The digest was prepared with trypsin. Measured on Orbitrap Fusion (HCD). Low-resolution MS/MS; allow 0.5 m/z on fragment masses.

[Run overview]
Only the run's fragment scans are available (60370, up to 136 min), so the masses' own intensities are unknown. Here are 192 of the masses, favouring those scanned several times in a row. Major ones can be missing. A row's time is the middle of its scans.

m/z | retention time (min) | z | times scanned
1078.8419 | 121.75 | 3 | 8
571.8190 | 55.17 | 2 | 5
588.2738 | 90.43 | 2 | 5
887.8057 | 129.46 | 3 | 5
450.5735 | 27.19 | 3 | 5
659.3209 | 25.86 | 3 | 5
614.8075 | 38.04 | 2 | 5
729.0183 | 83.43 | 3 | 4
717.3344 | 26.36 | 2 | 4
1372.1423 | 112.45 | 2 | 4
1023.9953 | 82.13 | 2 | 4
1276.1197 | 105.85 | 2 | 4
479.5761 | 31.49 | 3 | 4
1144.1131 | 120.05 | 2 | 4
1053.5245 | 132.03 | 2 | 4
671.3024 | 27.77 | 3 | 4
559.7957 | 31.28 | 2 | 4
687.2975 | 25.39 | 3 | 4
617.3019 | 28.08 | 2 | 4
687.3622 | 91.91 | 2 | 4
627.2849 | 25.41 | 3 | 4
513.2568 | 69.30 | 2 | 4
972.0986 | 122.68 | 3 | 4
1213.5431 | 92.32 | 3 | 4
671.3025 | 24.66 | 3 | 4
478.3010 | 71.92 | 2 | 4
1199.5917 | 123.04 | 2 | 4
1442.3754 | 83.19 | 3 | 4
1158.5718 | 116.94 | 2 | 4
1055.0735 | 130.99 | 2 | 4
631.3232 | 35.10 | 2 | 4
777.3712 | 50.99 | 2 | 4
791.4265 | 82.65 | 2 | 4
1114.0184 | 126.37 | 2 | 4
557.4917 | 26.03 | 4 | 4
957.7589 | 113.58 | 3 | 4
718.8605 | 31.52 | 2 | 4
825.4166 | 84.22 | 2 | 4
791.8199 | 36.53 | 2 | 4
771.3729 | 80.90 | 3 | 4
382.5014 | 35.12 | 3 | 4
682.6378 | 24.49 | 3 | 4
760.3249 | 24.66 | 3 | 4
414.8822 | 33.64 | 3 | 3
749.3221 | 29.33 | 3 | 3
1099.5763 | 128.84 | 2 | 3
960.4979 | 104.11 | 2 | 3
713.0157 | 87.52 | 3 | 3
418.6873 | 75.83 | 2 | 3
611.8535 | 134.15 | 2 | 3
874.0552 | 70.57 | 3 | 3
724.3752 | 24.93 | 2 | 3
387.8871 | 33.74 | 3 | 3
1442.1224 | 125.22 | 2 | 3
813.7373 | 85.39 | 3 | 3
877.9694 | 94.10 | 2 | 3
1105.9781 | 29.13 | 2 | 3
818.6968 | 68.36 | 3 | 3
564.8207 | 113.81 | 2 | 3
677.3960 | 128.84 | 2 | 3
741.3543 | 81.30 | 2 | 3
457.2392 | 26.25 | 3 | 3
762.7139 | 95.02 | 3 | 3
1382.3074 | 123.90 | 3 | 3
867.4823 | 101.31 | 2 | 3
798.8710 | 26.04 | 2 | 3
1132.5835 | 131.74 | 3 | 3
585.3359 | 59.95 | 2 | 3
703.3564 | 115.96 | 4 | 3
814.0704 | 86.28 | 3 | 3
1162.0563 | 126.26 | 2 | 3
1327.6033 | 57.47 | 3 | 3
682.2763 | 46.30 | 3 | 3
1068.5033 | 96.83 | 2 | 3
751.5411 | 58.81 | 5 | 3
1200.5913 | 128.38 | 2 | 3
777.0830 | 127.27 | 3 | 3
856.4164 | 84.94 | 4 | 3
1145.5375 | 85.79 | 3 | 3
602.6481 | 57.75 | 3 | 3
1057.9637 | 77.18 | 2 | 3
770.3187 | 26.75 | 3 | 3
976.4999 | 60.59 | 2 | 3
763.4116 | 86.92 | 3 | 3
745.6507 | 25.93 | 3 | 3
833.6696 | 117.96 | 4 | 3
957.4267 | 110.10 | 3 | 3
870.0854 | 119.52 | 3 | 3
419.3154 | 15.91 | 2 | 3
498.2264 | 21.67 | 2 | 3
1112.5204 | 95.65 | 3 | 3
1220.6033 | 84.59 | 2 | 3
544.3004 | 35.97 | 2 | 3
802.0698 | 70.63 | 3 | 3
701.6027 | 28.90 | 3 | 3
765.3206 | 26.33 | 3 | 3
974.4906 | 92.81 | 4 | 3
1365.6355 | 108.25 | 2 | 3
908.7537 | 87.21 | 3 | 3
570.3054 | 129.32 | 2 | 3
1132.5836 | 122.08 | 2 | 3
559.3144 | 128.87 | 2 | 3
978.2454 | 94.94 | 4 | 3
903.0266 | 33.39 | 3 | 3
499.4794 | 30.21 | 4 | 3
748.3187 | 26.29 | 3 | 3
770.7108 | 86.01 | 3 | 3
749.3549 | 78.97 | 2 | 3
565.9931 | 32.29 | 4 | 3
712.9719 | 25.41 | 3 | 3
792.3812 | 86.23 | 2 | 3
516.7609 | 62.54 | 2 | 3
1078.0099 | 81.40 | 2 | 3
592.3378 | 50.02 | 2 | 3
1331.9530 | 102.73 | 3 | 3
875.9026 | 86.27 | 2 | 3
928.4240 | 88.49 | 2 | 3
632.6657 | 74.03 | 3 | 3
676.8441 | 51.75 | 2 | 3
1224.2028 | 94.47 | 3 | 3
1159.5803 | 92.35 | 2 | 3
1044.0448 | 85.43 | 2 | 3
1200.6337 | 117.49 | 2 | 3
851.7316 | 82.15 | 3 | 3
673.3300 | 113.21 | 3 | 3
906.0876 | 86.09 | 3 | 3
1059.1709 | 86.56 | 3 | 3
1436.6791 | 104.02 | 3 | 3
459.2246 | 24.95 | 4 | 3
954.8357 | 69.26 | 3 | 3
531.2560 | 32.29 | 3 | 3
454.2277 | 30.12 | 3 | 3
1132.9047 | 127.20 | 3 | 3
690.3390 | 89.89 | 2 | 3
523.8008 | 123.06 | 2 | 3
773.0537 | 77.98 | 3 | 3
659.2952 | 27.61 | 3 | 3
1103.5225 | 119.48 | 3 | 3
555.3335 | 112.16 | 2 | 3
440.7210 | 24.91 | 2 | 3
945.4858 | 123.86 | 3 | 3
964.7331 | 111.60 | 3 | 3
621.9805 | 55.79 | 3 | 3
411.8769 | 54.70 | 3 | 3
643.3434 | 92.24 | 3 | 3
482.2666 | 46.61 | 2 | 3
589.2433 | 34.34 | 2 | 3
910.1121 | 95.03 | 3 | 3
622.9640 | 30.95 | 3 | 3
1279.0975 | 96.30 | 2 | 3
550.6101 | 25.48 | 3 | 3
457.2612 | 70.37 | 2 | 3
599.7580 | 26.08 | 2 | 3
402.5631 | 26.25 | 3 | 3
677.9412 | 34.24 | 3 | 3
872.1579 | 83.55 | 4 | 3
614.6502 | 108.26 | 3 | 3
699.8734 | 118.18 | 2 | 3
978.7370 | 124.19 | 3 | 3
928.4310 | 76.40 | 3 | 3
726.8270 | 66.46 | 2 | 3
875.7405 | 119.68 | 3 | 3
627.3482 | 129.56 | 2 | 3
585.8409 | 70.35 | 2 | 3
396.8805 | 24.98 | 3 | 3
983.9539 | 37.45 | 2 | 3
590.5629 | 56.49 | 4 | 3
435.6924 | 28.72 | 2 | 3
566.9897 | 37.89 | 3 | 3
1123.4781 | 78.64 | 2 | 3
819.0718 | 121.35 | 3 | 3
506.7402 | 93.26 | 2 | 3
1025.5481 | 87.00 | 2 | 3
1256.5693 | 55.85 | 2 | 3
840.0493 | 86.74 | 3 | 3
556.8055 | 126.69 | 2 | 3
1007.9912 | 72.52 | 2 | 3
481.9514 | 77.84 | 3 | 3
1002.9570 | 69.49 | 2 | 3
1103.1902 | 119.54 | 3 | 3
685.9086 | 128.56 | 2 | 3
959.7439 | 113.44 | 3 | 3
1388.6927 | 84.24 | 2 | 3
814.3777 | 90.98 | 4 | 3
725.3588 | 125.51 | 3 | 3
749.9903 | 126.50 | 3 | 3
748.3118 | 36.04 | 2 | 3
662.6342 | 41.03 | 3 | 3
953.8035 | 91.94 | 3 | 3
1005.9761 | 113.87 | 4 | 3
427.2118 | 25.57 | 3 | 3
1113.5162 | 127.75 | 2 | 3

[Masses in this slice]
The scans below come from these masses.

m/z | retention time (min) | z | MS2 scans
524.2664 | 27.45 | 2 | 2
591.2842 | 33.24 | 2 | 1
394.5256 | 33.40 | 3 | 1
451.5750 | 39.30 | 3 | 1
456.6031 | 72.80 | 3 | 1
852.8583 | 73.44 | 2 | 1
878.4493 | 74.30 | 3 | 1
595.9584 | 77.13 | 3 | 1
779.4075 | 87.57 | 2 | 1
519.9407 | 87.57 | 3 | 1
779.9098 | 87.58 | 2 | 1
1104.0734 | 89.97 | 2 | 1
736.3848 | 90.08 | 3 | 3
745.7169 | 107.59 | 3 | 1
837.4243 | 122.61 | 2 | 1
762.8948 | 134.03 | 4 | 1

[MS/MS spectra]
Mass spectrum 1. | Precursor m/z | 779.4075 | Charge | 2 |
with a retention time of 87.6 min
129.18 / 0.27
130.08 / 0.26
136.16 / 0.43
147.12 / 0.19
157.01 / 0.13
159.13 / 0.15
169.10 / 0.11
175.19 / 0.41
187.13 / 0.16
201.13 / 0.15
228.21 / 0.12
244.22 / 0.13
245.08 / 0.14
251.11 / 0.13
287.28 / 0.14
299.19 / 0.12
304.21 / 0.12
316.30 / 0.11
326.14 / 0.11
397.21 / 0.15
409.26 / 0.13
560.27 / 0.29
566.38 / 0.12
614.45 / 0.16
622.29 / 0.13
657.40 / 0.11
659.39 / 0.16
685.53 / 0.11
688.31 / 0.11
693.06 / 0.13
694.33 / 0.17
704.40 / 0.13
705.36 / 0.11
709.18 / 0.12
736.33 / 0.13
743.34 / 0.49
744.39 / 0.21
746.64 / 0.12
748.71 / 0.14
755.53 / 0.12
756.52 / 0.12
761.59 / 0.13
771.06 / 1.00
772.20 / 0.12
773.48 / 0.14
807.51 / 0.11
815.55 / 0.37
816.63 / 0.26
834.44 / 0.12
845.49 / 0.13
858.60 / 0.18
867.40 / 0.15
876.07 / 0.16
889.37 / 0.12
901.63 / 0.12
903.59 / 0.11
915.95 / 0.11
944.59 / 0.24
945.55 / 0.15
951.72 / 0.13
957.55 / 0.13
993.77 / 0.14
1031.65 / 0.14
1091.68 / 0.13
Candidate peptides:
1) RFIALVDEFYER (confidence 99%)
Fragment assignments:
- 175.19: y1
- 614.45: y4
- 743.34: y5
- 957.55: y7
- 815.55: b7
- 944.59: b8
- 1091.68: b9
- 129.18: a1
- 287.28: b2-NH3 or y2-NH3
- 304.21: y2 or b2
- 136.16: imm Y
- 744.39: y5 isotope
- 945.55: b8 isotope

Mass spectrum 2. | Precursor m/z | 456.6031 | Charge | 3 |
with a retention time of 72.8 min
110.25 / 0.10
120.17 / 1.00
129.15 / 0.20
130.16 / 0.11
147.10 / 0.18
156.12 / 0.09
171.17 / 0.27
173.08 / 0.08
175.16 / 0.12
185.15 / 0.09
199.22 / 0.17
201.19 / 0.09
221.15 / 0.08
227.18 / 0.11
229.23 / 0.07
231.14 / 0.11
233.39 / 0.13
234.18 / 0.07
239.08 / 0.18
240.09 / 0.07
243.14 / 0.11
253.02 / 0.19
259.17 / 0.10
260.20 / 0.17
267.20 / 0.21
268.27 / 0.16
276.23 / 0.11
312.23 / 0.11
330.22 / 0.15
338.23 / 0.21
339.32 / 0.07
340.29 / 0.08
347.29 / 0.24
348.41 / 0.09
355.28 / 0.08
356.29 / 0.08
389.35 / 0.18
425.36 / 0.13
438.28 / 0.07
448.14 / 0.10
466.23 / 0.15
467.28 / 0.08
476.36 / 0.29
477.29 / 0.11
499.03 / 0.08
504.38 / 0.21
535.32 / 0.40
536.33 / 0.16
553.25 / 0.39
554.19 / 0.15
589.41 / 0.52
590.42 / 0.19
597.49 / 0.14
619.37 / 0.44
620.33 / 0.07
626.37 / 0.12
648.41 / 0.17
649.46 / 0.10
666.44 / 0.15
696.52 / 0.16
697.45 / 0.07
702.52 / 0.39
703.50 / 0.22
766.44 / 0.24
Candidate peptides:
1) HTVQSLIIESLK (confidence 99%)
Fragment assignments:
- 147.10: y1
- 260.20: y2
- 347.29: y3
- 476.36: y4
- 589.41: y5
- 702.52: y6
- 239.08: b2
- 120.17: b2++
- 338.23: b3
- 466.23: b4
- 553.25: b5
- 666.44: b6
- 129.15: y1-H2O
- 330.22: y3-NH3
- 221.15: b2-H2O
- 535.32: b5-H2O
- 648.41: b6-H2O
- 477.29: y4 isotope
- 554.19: b5 isotope
- 590.42: y5 isotope
- 703.50: y6 isotope

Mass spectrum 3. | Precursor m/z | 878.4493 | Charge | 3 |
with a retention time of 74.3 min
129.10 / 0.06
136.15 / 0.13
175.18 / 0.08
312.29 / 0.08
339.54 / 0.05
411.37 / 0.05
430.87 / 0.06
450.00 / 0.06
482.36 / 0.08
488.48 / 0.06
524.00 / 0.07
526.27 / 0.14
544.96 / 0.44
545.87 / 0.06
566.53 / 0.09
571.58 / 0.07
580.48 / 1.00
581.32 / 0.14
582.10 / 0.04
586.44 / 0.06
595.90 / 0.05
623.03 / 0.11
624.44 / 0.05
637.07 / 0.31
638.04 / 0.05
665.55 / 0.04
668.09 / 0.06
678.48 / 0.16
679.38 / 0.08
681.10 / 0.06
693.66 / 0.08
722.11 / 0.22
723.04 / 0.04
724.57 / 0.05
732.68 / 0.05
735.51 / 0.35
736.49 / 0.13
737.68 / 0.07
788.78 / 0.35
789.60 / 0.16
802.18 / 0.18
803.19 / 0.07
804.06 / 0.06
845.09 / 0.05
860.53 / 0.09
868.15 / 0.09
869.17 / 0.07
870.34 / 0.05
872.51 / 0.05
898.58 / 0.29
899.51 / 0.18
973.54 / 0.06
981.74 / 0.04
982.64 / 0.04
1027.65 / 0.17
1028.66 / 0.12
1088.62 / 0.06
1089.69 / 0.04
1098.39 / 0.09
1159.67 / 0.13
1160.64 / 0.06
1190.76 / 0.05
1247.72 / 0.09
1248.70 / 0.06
Candidate peptides:
1) IAGHHSQEIDAILGYEYGPVAVHR selected as M+1 (confidence 99%)
Fragment assignments:
- 175.18: y1
- 312.29: y2
- 411.37: y3
- 482.36: y4
- 678.48: y6
- 735.51: y7
- 898.58: y8
- 450.00: y8++
- 1027.65: y9
- 1190.76: y10
- 595.90: y10++
- 1247.72: y11
- 624.44: y11++
- 681.10: y12++
- 860.53: b8
- 430.87: b8++
- 973.54: b9
- 1088.62: b10
- 544.96: b10++
- 1159.67: b11
- 580.48: b11++
- 637.07: b12++
- 693.66: b13++
- 722.11: b14++
- 868.15: b16++
- 136.15: imm Y
- 679.38: y6 isotope
- 736.49: y7 isotope
- 899.51: y8 isotope
- 1028.66: y9 isotope
- 1089.69: b10 isotope
- 1160.64: b11 isotope
- 1248.70: y11 isotope

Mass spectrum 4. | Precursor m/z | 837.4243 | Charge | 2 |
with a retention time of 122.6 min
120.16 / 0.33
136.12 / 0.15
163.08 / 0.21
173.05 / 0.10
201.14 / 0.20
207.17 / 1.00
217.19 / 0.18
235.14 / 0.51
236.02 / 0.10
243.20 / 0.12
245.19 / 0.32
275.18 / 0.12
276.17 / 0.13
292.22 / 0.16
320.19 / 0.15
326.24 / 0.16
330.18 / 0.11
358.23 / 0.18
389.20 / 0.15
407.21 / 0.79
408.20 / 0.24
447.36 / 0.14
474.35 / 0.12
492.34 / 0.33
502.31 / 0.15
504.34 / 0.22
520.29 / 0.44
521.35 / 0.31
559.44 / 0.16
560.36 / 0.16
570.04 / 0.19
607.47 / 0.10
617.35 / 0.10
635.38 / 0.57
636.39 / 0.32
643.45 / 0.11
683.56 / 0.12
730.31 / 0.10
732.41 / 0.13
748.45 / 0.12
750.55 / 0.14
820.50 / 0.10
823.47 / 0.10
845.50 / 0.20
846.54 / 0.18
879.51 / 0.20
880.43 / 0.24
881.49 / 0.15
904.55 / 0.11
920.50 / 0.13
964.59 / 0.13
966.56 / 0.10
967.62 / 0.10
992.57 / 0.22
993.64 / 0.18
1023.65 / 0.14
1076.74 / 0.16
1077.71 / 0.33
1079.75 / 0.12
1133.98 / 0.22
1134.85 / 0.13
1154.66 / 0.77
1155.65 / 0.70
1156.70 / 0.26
Candidate peptides:
1) SFGDIPLVHGMPFISG (confidence 99%)
Fragment assignments:
- 163.08: y2
- 276.17: y3
- 845.50: y8
- 1154.66: y11
- 235.14: b2
- 292.22: b3
- 407.21: b4
- 617.35: b6
- 730.31: b7
- 966.56: b9
- 1023.65: b10
- 217.19: b2-H2O
- 389.20: b4-H2O
- 207.17: a2
- 492.34: a5
- 502.31: b5-H2O or y5-H2O
- 520.29: y5 or b5
- 120.16: imm F
- 408.20: b4 isotope
- 1155.65: y11 isotope

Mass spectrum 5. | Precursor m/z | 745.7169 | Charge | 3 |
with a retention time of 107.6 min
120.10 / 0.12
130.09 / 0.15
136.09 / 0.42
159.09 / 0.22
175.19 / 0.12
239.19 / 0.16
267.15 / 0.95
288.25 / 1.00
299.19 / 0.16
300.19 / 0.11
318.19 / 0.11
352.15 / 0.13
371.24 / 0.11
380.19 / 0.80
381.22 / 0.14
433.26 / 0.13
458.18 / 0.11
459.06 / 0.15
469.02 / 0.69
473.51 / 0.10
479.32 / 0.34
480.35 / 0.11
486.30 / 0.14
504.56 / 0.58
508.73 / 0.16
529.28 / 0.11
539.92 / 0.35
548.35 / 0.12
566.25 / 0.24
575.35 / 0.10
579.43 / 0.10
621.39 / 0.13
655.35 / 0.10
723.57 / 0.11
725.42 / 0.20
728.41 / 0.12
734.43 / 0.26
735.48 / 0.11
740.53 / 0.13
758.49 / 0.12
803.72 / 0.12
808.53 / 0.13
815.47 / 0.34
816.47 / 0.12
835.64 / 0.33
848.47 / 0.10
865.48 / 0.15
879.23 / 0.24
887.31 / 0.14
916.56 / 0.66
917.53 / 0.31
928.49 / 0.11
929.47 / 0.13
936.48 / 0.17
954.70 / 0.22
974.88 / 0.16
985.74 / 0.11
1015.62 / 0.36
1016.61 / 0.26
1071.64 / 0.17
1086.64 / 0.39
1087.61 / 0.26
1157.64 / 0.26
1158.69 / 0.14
Candidate peptides:
1) [+27.9949]-THLVSPAMAAAAAVTGHFADIR (confidence 70%)
2) T[+27.9949]HLVSPAMAAAAAVTGHFADIR (confidence 15%)
Localization is not certain.
Fragment assignments for the first candidate:
- 175.19: y1
- 288.25: y2
- 621.39: y5
- 758.49: y6
- 815.47: y7
- 916.56: y8
- 1015.62: y9
- 1086.64: y10
- 1157.64: y11
- 579.43: y11++
- 835.64: y17++
- 879.23: y18++
- 928.49: y19++
- 130.09: b1
- 267.15: b2
- 380.19: b3
- 479.32: b4
- 566.25: b5
- 734.43: b7
- 865.48: b8
- 433.26: b8++
- 936.48: b9
- 469.02: b9++
- 504.56: b10++
- 539.92: b11++
- 575.35: b12++
- 548.35: b5-H2O
- 239.19: a2
- 352.15: a3
- 120.10: imm F
- 381.22: b3 isotope
- 480.35: b4 isotope
- 735.48: b7 isotope
- 816.47: y7 isotope
- 917.53: y8 isotope
- 1016.61: y9 isotope
- 1087.61: y10 isotope
- 1158.69: y11 isotope

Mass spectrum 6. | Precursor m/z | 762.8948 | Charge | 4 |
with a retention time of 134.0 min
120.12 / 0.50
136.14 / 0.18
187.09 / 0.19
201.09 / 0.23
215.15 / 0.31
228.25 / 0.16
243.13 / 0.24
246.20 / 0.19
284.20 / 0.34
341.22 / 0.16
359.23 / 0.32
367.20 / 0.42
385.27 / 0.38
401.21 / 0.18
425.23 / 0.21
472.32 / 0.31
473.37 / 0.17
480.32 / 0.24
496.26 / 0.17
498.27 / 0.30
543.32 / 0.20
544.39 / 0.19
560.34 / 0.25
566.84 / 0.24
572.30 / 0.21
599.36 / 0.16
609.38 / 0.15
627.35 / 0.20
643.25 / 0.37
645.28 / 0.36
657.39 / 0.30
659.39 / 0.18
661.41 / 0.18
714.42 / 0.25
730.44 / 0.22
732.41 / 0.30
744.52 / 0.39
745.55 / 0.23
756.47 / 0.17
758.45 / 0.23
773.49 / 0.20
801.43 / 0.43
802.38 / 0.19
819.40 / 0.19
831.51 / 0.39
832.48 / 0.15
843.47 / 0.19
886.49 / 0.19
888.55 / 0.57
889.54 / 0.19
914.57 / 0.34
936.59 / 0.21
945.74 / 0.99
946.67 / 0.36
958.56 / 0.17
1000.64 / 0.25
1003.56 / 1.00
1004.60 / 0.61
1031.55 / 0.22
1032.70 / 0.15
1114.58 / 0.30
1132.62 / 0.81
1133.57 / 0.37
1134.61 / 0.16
Candidate peptides:
1) ELAEFAASLVQPGETIFIEN[+0.9840]GSSNALLAR (confidence 95%)
Fragment assignments:
- 246.20: y2
- 359.23: y3
- 472.32: y4
- 543.32: y5
- 657.39: y6
- 744.52: y7
- 831.51: y8
- 888.55: y9
- 1003.56: y10
- 1132.62: y11
- 566.84: y11++
- 945.74: y18++
- 243.13: b2
- 661.41: b6
- 732.41: b7
- 819.40: b8
- 1031.55: b10
- 341.22: y3-H2O
- 936.59: y18-H2O++
- 1000.64: y19-H2O++
- 425.23: b4-H2O
- 572.30: b5-H2O
- 714.42: b7-H2O
- 801.43: b8-H2O
- 215.15: a2
- 758.45: precursor-H2O++++
- 120.12: imm F
- 745.55: y7 isotope
- 802.38: b8-H2O isotope
- 832.48: y8 isotope
- 889.54: y9 isotope
- 1004.60: y10 isotope
- 1032.70: b10 isotope
- 1133.57: y11 isotope

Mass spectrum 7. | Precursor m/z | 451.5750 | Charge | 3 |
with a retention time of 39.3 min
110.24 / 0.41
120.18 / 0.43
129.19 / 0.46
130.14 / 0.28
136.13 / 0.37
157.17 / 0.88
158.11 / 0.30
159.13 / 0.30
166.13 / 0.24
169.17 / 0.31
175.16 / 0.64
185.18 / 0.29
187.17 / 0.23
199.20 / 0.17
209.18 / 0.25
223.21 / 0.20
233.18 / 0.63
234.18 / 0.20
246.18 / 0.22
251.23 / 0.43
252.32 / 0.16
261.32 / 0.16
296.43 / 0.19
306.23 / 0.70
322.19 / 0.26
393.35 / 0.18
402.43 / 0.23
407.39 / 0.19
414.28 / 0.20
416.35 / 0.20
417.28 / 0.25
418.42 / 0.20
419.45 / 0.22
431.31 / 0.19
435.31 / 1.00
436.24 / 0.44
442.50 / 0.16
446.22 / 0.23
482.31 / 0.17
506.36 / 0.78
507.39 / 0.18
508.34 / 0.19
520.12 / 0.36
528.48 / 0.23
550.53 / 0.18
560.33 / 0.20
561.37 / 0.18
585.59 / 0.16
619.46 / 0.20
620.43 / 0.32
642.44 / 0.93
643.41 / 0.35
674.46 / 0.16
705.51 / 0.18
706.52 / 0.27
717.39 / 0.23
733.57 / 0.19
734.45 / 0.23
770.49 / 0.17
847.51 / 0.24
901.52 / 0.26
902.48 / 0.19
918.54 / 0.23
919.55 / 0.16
Candidate peptides:
1) AIIHAINNAEMR (confidence 99%)
Fragment assignments:
- 175.16: y1
- 306.23: y2
- 620.43: y5
- 734.45: y6
- 528.48: y9++
- 185.18: b2
- 619.46: b6
- 733.57: b7
- 717.39: y6-NH3
- 157.17: a2 or y1-H2O
- 417.28: b4-H2O or y3-H2O
- 435.31: b4 or y3
- 506.36: b5 or y4
- 847.51: y7 or b8
- 901.52: y8-NH3 or b9-NH3
- 918.54: y8 or b9
- 110.24: imm H

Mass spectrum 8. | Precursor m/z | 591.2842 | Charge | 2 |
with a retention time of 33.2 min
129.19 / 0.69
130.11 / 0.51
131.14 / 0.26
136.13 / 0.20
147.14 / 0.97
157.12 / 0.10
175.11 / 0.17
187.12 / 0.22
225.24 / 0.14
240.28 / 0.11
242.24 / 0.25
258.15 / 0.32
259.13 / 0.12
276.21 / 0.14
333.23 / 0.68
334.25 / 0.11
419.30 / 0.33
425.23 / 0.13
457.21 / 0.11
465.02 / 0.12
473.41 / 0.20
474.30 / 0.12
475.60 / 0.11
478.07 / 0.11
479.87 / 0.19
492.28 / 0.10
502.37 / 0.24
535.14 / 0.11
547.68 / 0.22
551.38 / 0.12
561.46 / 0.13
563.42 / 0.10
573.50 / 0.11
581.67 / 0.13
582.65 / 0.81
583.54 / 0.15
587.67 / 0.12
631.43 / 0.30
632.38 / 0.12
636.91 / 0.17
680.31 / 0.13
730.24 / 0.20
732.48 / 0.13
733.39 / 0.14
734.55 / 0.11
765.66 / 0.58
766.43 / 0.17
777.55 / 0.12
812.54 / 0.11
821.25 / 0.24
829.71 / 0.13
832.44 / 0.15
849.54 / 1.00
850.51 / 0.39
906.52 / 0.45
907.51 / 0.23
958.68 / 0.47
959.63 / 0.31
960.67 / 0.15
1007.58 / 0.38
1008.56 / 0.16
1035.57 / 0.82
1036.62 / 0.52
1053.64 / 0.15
Candidate peptides:
1) RFVVECDGEK (confidence 90%)
Fragment assignments:
- 147.14: y1
- 333.23: y3
- 551.38: y5
- 680.31: y6
- 502.37: b4
- 631.43: b5
- 849.54: b7
- 906.52: b8
- 1035.57: b9
- 832.44: b7-NH3
- 129.19: a1
- 276.21: y2 or a2
- 582.65: precursor-H2O++
- 632.38: b5 isotope
- 850.51: b7 isotope
- 907.51: b8 isotope
- 1036.62: b9 isotope

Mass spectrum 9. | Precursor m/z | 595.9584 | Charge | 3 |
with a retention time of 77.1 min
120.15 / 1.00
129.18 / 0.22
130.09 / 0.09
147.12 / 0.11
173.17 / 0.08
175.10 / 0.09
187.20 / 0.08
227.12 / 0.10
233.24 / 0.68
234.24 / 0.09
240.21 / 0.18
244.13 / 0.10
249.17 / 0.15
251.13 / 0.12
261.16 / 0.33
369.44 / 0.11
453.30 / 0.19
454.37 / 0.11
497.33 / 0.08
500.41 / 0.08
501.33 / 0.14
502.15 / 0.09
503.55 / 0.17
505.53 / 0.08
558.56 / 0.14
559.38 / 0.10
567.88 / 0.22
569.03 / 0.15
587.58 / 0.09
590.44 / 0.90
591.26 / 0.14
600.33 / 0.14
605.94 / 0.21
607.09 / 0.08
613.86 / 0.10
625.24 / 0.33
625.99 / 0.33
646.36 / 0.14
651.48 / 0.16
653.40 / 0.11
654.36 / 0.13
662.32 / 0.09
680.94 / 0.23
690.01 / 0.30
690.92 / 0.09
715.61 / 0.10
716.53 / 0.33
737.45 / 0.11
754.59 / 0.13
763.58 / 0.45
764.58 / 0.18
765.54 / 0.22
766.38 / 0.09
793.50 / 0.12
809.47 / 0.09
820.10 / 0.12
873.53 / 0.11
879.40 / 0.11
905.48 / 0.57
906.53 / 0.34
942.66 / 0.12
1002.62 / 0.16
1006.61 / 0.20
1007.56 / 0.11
Candidate peptides:
1) FLFEN[+0.9840]QTPAHVYYR (confidence 85%)
2) FLFENQ[+0.9840]TPAHVYYR (confidence 10%)
Localization is not certain.
Fragment assignments for the first candidate:
- 175.10: y1
- 501.33: y3
- 600.33: y4
- 737.45: y5
- 369.44: y5++
- 905.48: y7
- 453.30: y7++
- 1006.61: y8
- 567.88: y9++
- 625.24: y10++
- 690.01: y11++
- 763.58: y12++
- 820.10: y13++
- 261.16: b2
- 233.24: a2
- 120.15: imm F
- 906.53: y7 isotope
- 1007.56: y8 isotope

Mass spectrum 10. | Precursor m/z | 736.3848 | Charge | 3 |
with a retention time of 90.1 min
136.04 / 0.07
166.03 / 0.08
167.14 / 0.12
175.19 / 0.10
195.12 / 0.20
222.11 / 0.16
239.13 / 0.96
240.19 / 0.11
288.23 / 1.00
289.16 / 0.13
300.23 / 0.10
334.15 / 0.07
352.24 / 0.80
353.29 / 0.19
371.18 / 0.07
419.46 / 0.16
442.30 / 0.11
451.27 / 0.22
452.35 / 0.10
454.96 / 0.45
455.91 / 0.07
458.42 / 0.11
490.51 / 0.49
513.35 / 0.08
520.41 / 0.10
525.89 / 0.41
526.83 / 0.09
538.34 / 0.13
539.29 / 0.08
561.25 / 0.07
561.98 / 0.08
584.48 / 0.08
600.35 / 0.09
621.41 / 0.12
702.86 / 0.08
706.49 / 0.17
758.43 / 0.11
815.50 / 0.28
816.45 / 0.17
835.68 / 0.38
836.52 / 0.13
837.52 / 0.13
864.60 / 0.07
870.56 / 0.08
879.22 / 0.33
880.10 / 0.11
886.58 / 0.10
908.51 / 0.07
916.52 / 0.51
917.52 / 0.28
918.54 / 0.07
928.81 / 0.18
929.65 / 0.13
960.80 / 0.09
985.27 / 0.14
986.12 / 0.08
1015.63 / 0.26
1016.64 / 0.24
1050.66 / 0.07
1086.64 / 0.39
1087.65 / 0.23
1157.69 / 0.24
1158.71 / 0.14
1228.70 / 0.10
Candidate peptides:
1) THLVSPAMAAAAAVTGHFADIR (confidence 99%)
Fragment assignments:
- 175.19: y1
- 288.23: y2
- 621.41: y5
- 758.43: y6
- 815.50: y7
- 916.52: y8
- 1015.63: y9
- 1086.64: y10
- 1157.69: y11
- 1228.70: y12
- 835.68: y17++
- 879.22: y18++
- 928.81: y19++
- 985.27: y20++
- 702.86: y21+++
- 239.13: b2
- 352.24: b3
- 451.27: b4
- 538.34: b5
- 706.49: b7
- 837.52: b8
- 419.46: b8++
- 908.51: b9
- 454.96: b9++
- 490.51: b10++
- 1050.66: b11
- 525.89: b11++
- 561.25: b12++
- 960.80: b20++
- 334.15: b3-H2O
- 520.41: b5-H2O
- 353.29: b3 isotope
- 816.45: y7 isotope
- 917.52: y8 isotope
- 1087.65: y10 isotope
- 1158.71: y11 isotope

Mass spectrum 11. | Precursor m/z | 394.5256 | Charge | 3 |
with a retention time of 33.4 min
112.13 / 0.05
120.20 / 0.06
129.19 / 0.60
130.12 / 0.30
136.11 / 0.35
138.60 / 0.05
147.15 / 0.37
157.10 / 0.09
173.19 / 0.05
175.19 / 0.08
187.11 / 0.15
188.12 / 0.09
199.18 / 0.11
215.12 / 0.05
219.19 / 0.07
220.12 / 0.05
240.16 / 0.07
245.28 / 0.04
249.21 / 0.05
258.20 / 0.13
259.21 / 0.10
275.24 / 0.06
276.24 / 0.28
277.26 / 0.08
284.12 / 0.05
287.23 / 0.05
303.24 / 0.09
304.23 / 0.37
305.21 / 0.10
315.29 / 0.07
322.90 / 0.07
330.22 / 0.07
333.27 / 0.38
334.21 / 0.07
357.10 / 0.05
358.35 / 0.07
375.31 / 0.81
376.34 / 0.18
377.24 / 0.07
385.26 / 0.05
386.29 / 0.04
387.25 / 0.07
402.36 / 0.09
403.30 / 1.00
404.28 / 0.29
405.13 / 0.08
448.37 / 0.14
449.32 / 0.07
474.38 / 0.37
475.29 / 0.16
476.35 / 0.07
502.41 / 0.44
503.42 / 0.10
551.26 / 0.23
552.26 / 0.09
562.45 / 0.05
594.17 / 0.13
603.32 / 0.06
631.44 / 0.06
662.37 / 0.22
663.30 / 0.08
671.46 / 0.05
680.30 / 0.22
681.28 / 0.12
Same neutral mass as scan 8, in a different charge state and at about the same time. Shared peaks include that scan's b4, b5, y1, y3, y5 and y6.
Candidate peptides:
1) RFVVECDGEK (confidence 90%)
Fragment assignments:
- 147.15: y1
- 138.60: y2++
- 333.27: y3
- 448.37: y4
- 551.26: y5
- 680.30: y6
- 304.23: b2
- 403.30: b3
- 502.41: b4
- 631.44: b5
- 258.20: y2-H2O
- 315.29: y3-H2O
- 287.23: b2-NH3
- 385.26: b3-H2O
- 375.31: a3
- 474.38: a4
- 129.19: a1 or y1-H2O
- 276.24: y2 or a2
- 120.20: imm F
- 404.28: b3 isotope
- 503.42: b4 isotope
- 552.26: y5 isotope
- 681.28: y6 isotope

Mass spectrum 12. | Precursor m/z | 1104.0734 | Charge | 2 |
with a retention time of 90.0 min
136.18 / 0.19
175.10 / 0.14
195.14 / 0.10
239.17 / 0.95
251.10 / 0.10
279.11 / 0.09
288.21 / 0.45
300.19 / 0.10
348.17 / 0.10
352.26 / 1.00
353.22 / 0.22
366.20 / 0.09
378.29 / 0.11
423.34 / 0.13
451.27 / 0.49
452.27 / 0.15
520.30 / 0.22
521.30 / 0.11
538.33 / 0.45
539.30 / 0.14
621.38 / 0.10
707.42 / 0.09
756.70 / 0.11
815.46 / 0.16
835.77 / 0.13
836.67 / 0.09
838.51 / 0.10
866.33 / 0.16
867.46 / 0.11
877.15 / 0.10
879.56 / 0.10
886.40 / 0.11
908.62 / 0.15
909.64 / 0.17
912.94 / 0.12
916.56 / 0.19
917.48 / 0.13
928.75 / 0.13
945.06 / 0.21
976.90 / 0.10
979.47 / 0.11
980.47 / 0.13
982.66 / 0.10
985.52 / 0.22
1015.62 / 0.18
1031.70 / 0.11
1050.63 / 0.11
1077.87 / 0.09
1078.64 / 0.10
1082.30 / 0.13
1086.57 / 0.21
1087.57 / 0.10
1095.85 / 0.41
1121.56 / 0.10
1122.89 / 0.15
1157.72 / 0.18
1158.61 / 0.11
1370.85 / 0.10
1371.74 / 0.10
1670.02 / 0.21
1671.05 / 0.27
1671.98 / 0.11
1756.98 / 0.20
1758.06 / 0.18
The same neutral mass as scan 10, at another charge and at about the same time. Shared peaks include that scan's y5, y7, y8, y9, y10, y11, y17++ and y19++.
Candidate peptides:
1) THLVSPAMAAAAAVTGHFADIR (confidence 99%)
Fragment assignments:
- 175.10: y1
- 288.21: y2
- 621.38: y5
- 815.46: y7
- 916.56: y8
- 1015.62: y9
- 1086.57: y10
- 1157.72: y11
- 1370.85: y14
- 1670.02: y17
- 835.77: y17++
- 1756.98: y18
- 928.75: y19++
- 239.17: b2
- 352.26: b3
- 451.27: b4
- 538.33: b5
- 908.62: b9
- 979.47: b10
- 1050.63: b11
- 1121.56: b12
- 520.30: b5-H2O
- 423.34: a4
- 353.22: b3 isotope
- 452.27: b4 isotope
- 539.30: b5 isotope
- 917.48: y8 isotope
- 1087.57: y10 isotope
- 1158.61: y11 isotope
- 1371.74: y14 isotope
- 1671.05: y17 isotope
- 1758.06: y18 isotope

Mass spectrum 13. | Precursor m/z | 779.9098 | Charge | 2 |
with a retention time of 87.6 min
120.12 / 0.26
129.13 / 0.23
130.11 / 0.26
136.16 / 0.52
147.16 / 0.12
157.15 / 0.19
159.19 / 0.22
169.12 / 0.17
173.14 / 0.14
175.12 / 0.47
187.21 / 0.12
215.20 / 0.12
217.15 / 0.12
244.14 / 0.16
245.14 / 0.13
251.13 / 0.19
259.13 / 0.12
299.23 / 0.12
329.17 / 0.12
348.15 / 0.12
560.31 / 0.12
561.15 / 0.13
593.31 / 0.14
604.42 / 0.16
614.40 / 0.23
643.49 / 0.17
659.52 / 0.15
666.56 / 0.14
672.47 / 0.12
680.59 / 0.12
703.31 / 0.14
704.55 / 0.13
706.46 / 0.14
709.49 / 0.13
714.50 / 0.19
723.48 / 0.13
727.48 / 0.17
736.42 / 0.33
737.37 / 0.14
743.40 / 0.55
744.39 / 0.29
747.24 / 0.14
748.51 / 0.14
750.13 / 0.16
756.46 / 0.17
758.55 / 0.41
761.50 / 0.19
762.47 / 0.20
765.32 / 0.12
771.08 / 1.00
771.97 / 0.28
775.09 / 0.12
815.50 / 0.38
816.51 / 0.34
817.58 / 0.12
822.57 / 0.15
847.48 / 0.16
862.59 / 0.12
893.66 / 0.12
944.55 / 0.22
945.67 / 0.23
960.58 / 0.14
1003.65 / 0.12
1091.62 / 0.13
Candidate peptides:
1) RFIALVDEFYER selected as M+1 (confidence 35%)
Fragment assignments:
- 175.12: y1
- 614.40: y4
- 743.40: y5
- 815.50: b7
- 944.55: b8
- 1091.62: b9
- 157.15: y1-H2O
- 129.13: a1
- 672.47: a6
- 120.12: imm F
- 136.16: imm Y
- 744.39: y5 isotope

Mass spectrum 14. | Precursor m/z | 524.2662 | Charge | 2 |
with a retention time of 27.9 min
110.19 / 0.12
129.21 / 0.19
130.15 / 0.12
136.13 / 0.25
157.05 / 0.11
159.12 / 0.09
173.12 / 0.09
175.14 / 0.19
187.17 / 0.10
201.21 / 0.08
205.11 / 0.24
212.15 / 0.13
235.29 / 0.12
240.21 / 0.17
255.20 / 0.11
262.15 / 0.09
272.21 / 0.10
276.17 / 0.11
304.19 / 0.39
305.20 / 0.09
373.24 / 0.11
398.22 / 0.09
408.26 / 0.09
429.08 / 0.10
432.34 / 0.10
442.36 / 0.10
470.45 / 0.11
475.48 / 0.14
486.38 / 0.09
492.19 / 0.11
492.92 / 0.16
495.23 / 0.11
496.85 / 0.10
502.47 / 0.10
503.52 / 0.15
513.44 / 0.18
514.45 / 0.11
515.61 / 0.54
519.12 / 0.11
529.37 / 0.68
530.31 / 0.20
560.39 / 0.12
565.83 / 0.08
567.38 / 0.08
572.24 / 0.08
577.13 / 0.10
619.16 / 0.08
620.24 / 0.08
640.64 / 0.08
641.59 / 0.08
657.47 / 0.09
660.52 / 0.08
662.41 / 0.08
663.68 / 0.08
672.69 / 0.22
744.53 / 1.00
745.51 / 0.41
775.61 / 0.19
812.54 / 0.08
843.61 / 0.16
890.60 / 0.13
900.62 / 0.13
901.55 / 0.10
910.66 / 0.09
Candidate peptides:
1) QFDKPGAER (confidence 98%)
Fragment assignments:
- 175.14: y1
- 304.19: y2
- 432.34: y4
- 529.37: y5
- 657.47: y6
- 276.17: b2
- 519.12: b4
- 744.53: b7
- 373.24: b3-H2O
- 515.61: precursor-H2O++
- 530.31: y5 isotope
- 745.51: b7 isotope

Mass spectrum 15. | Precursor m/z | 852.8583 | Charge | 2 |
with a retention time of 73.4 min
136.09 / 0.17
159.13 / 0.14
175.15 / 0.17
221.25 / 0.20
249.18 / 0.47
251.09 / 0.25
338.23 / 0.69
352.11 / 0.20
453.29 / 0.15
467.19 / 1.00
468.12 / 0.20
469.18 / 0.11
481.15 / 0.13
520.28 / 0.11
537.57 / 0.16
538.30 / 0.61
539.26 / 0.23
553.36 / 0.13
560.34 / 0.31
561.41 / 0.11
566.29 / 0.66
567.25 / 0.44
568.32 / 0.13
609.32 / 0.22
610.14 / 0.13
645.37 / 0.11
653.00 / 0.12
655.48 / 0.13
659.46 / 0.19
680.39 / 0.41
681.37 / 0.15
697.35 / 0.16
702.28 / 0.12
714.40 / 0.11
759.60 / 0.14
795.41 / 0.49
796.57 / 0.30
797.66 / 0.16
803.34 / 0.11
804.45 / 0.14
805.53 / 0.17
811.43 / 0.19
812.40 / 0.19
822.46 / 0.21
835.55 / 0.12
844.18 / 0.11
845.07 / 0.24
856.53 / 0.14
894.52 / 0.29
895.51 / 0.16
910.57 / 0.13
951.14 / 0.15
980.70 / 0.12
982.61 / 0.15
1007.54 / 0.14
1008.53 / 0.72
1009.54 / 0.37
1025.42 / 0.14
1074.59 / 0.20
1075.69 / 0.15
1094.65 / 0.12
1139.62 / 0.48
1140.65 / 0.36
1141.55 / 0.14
Candidate peptides:
1) [-17.0265]-QHCDVMNVDAGVDYR (confidence 90%)
Fragment assignments:
- 175.15: y1
- 338.23: y2
- 453.29: y3
- 609.32: y5
- 680.39: y6
- 795.41: y7
- 894.52: y8
- 1008.53: y9
- 1139.62: y10
- 249.18: b2
- 352.11: b3
- 467.19: b4
- 566.29: b5
- 697.35: b6
- 811.43: b7
- 1025.42: b9
- 221.25: a2
- 538.30: a5
- 844.18: precursor-H2O++
- 136.09: imm Y
- 468.12: b4 isotope
- 681.37: y6 isotope
- 796.57: y7 isotope
- 895.51: y8 isotope
- 1009.54: y9 isotope
- 1140.65: y10 isotope

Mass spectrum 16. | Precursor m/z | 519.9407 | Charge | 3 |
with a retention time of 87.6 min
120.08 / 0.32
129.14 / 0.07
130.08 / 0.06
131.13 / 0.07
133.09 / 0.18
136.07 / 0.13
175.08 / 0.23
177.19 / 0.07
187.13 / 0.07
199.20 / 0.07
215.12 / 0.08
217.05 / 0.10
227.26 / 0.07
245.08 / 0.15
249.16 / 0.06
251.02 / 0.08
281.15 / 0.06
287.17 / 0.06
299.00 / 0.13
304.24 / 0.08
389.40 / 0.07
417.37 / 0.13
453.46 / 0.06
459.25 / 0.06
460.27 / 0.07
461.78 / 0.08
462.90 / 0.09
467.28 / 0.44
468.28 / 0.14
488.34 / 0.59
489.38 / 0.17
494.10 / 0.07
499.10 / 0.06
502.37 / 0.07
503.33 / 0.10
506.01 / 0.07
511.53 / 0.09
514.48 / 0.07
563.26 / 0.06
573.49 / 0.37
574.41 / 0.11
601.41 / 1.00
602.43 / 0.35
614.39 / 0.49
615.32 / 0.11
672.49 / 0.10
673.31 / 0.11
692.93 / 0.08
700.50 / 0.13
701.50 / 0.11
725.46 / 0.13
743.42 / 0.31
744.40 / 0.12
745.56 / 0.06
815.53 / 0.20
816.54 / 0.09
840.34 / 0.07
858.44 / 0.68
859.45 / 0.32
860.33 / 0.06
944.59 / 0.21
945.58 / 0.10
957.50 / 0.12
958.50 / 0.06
Same neutral mass as scan 1, in a different charge state and at about the same time. The peaks in common include scan 1's b7, b8, y1, y4, y5 and y7.
Candidate peptides:
1) RFIALVDEFYER (confidence 99%)
Fragment assignments:
- 175.08: y1
- 467.28: y3
- 614.39: y4
- 743.42: y5
- 858.44: y6
- 957.50: y7
- 417.37: b3
- 488.34: b4
- 601.41: b5
- 700.50: b6
- 815.53: b7
- 944.59: b8
- 725.46: y5-H2O
- 129.14: a1
- 389.40: a3
- 573.49: a5
- 304.24: y2 or b2
- 120.08: imm F
- 136.07: imm Y
- 468.28: y3 isotope
- 489.38: b4 isotope
- 602.43: b5 isotope
- 615.32: y4 isotope
- 744.40: y5 isotope
- 816.54: b7 isotope
- 859.45: y6 isotope
- 945.58: b8 isotope
- 958.50: y7 isotope

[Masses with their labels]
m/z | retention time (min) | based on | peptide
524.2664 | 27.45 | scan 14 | QFDKPGAER
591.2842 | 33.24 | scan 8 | RFVVECDGEK
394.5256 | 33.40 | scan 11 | RFVVECDGEK
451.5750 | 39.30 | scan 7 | AIIHAINNAEMR
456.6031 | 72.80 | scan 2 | HTVQSLIIESLK
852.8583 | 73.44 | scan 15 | [-17.0265]-QHCDVMNVDAGVDYR
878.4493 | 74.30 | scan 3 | IAGHHSQEIDAILGYEYGPVAVHR selected as M+1
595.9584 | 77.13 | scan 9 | FLFEN[+0.9840]QTPAHVYYR (site uncertain)
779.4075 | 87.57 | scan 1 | RFIALVDEFYER
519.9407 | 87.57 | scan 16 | RFIALVDEFYER
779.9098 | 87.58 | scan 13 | RFIALVDEFYER selected as M+1 (only a guess)
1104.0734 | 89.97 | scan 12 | THLVSPAMAAAAAVTGHFADIR
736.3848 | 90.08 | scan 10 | THLVSPAMAAAAAVTGHFADIR
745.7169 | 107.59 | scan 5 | [+27.9949]-THLVSPAMAAAAAVTGHFADIR (site uncertain)
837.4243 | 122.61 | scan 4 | SFGDIPLVHGMPFISG
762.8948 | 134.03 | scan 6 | ELAEFAASLVQPGETIFIEN[+0.9840]GSSNALLAR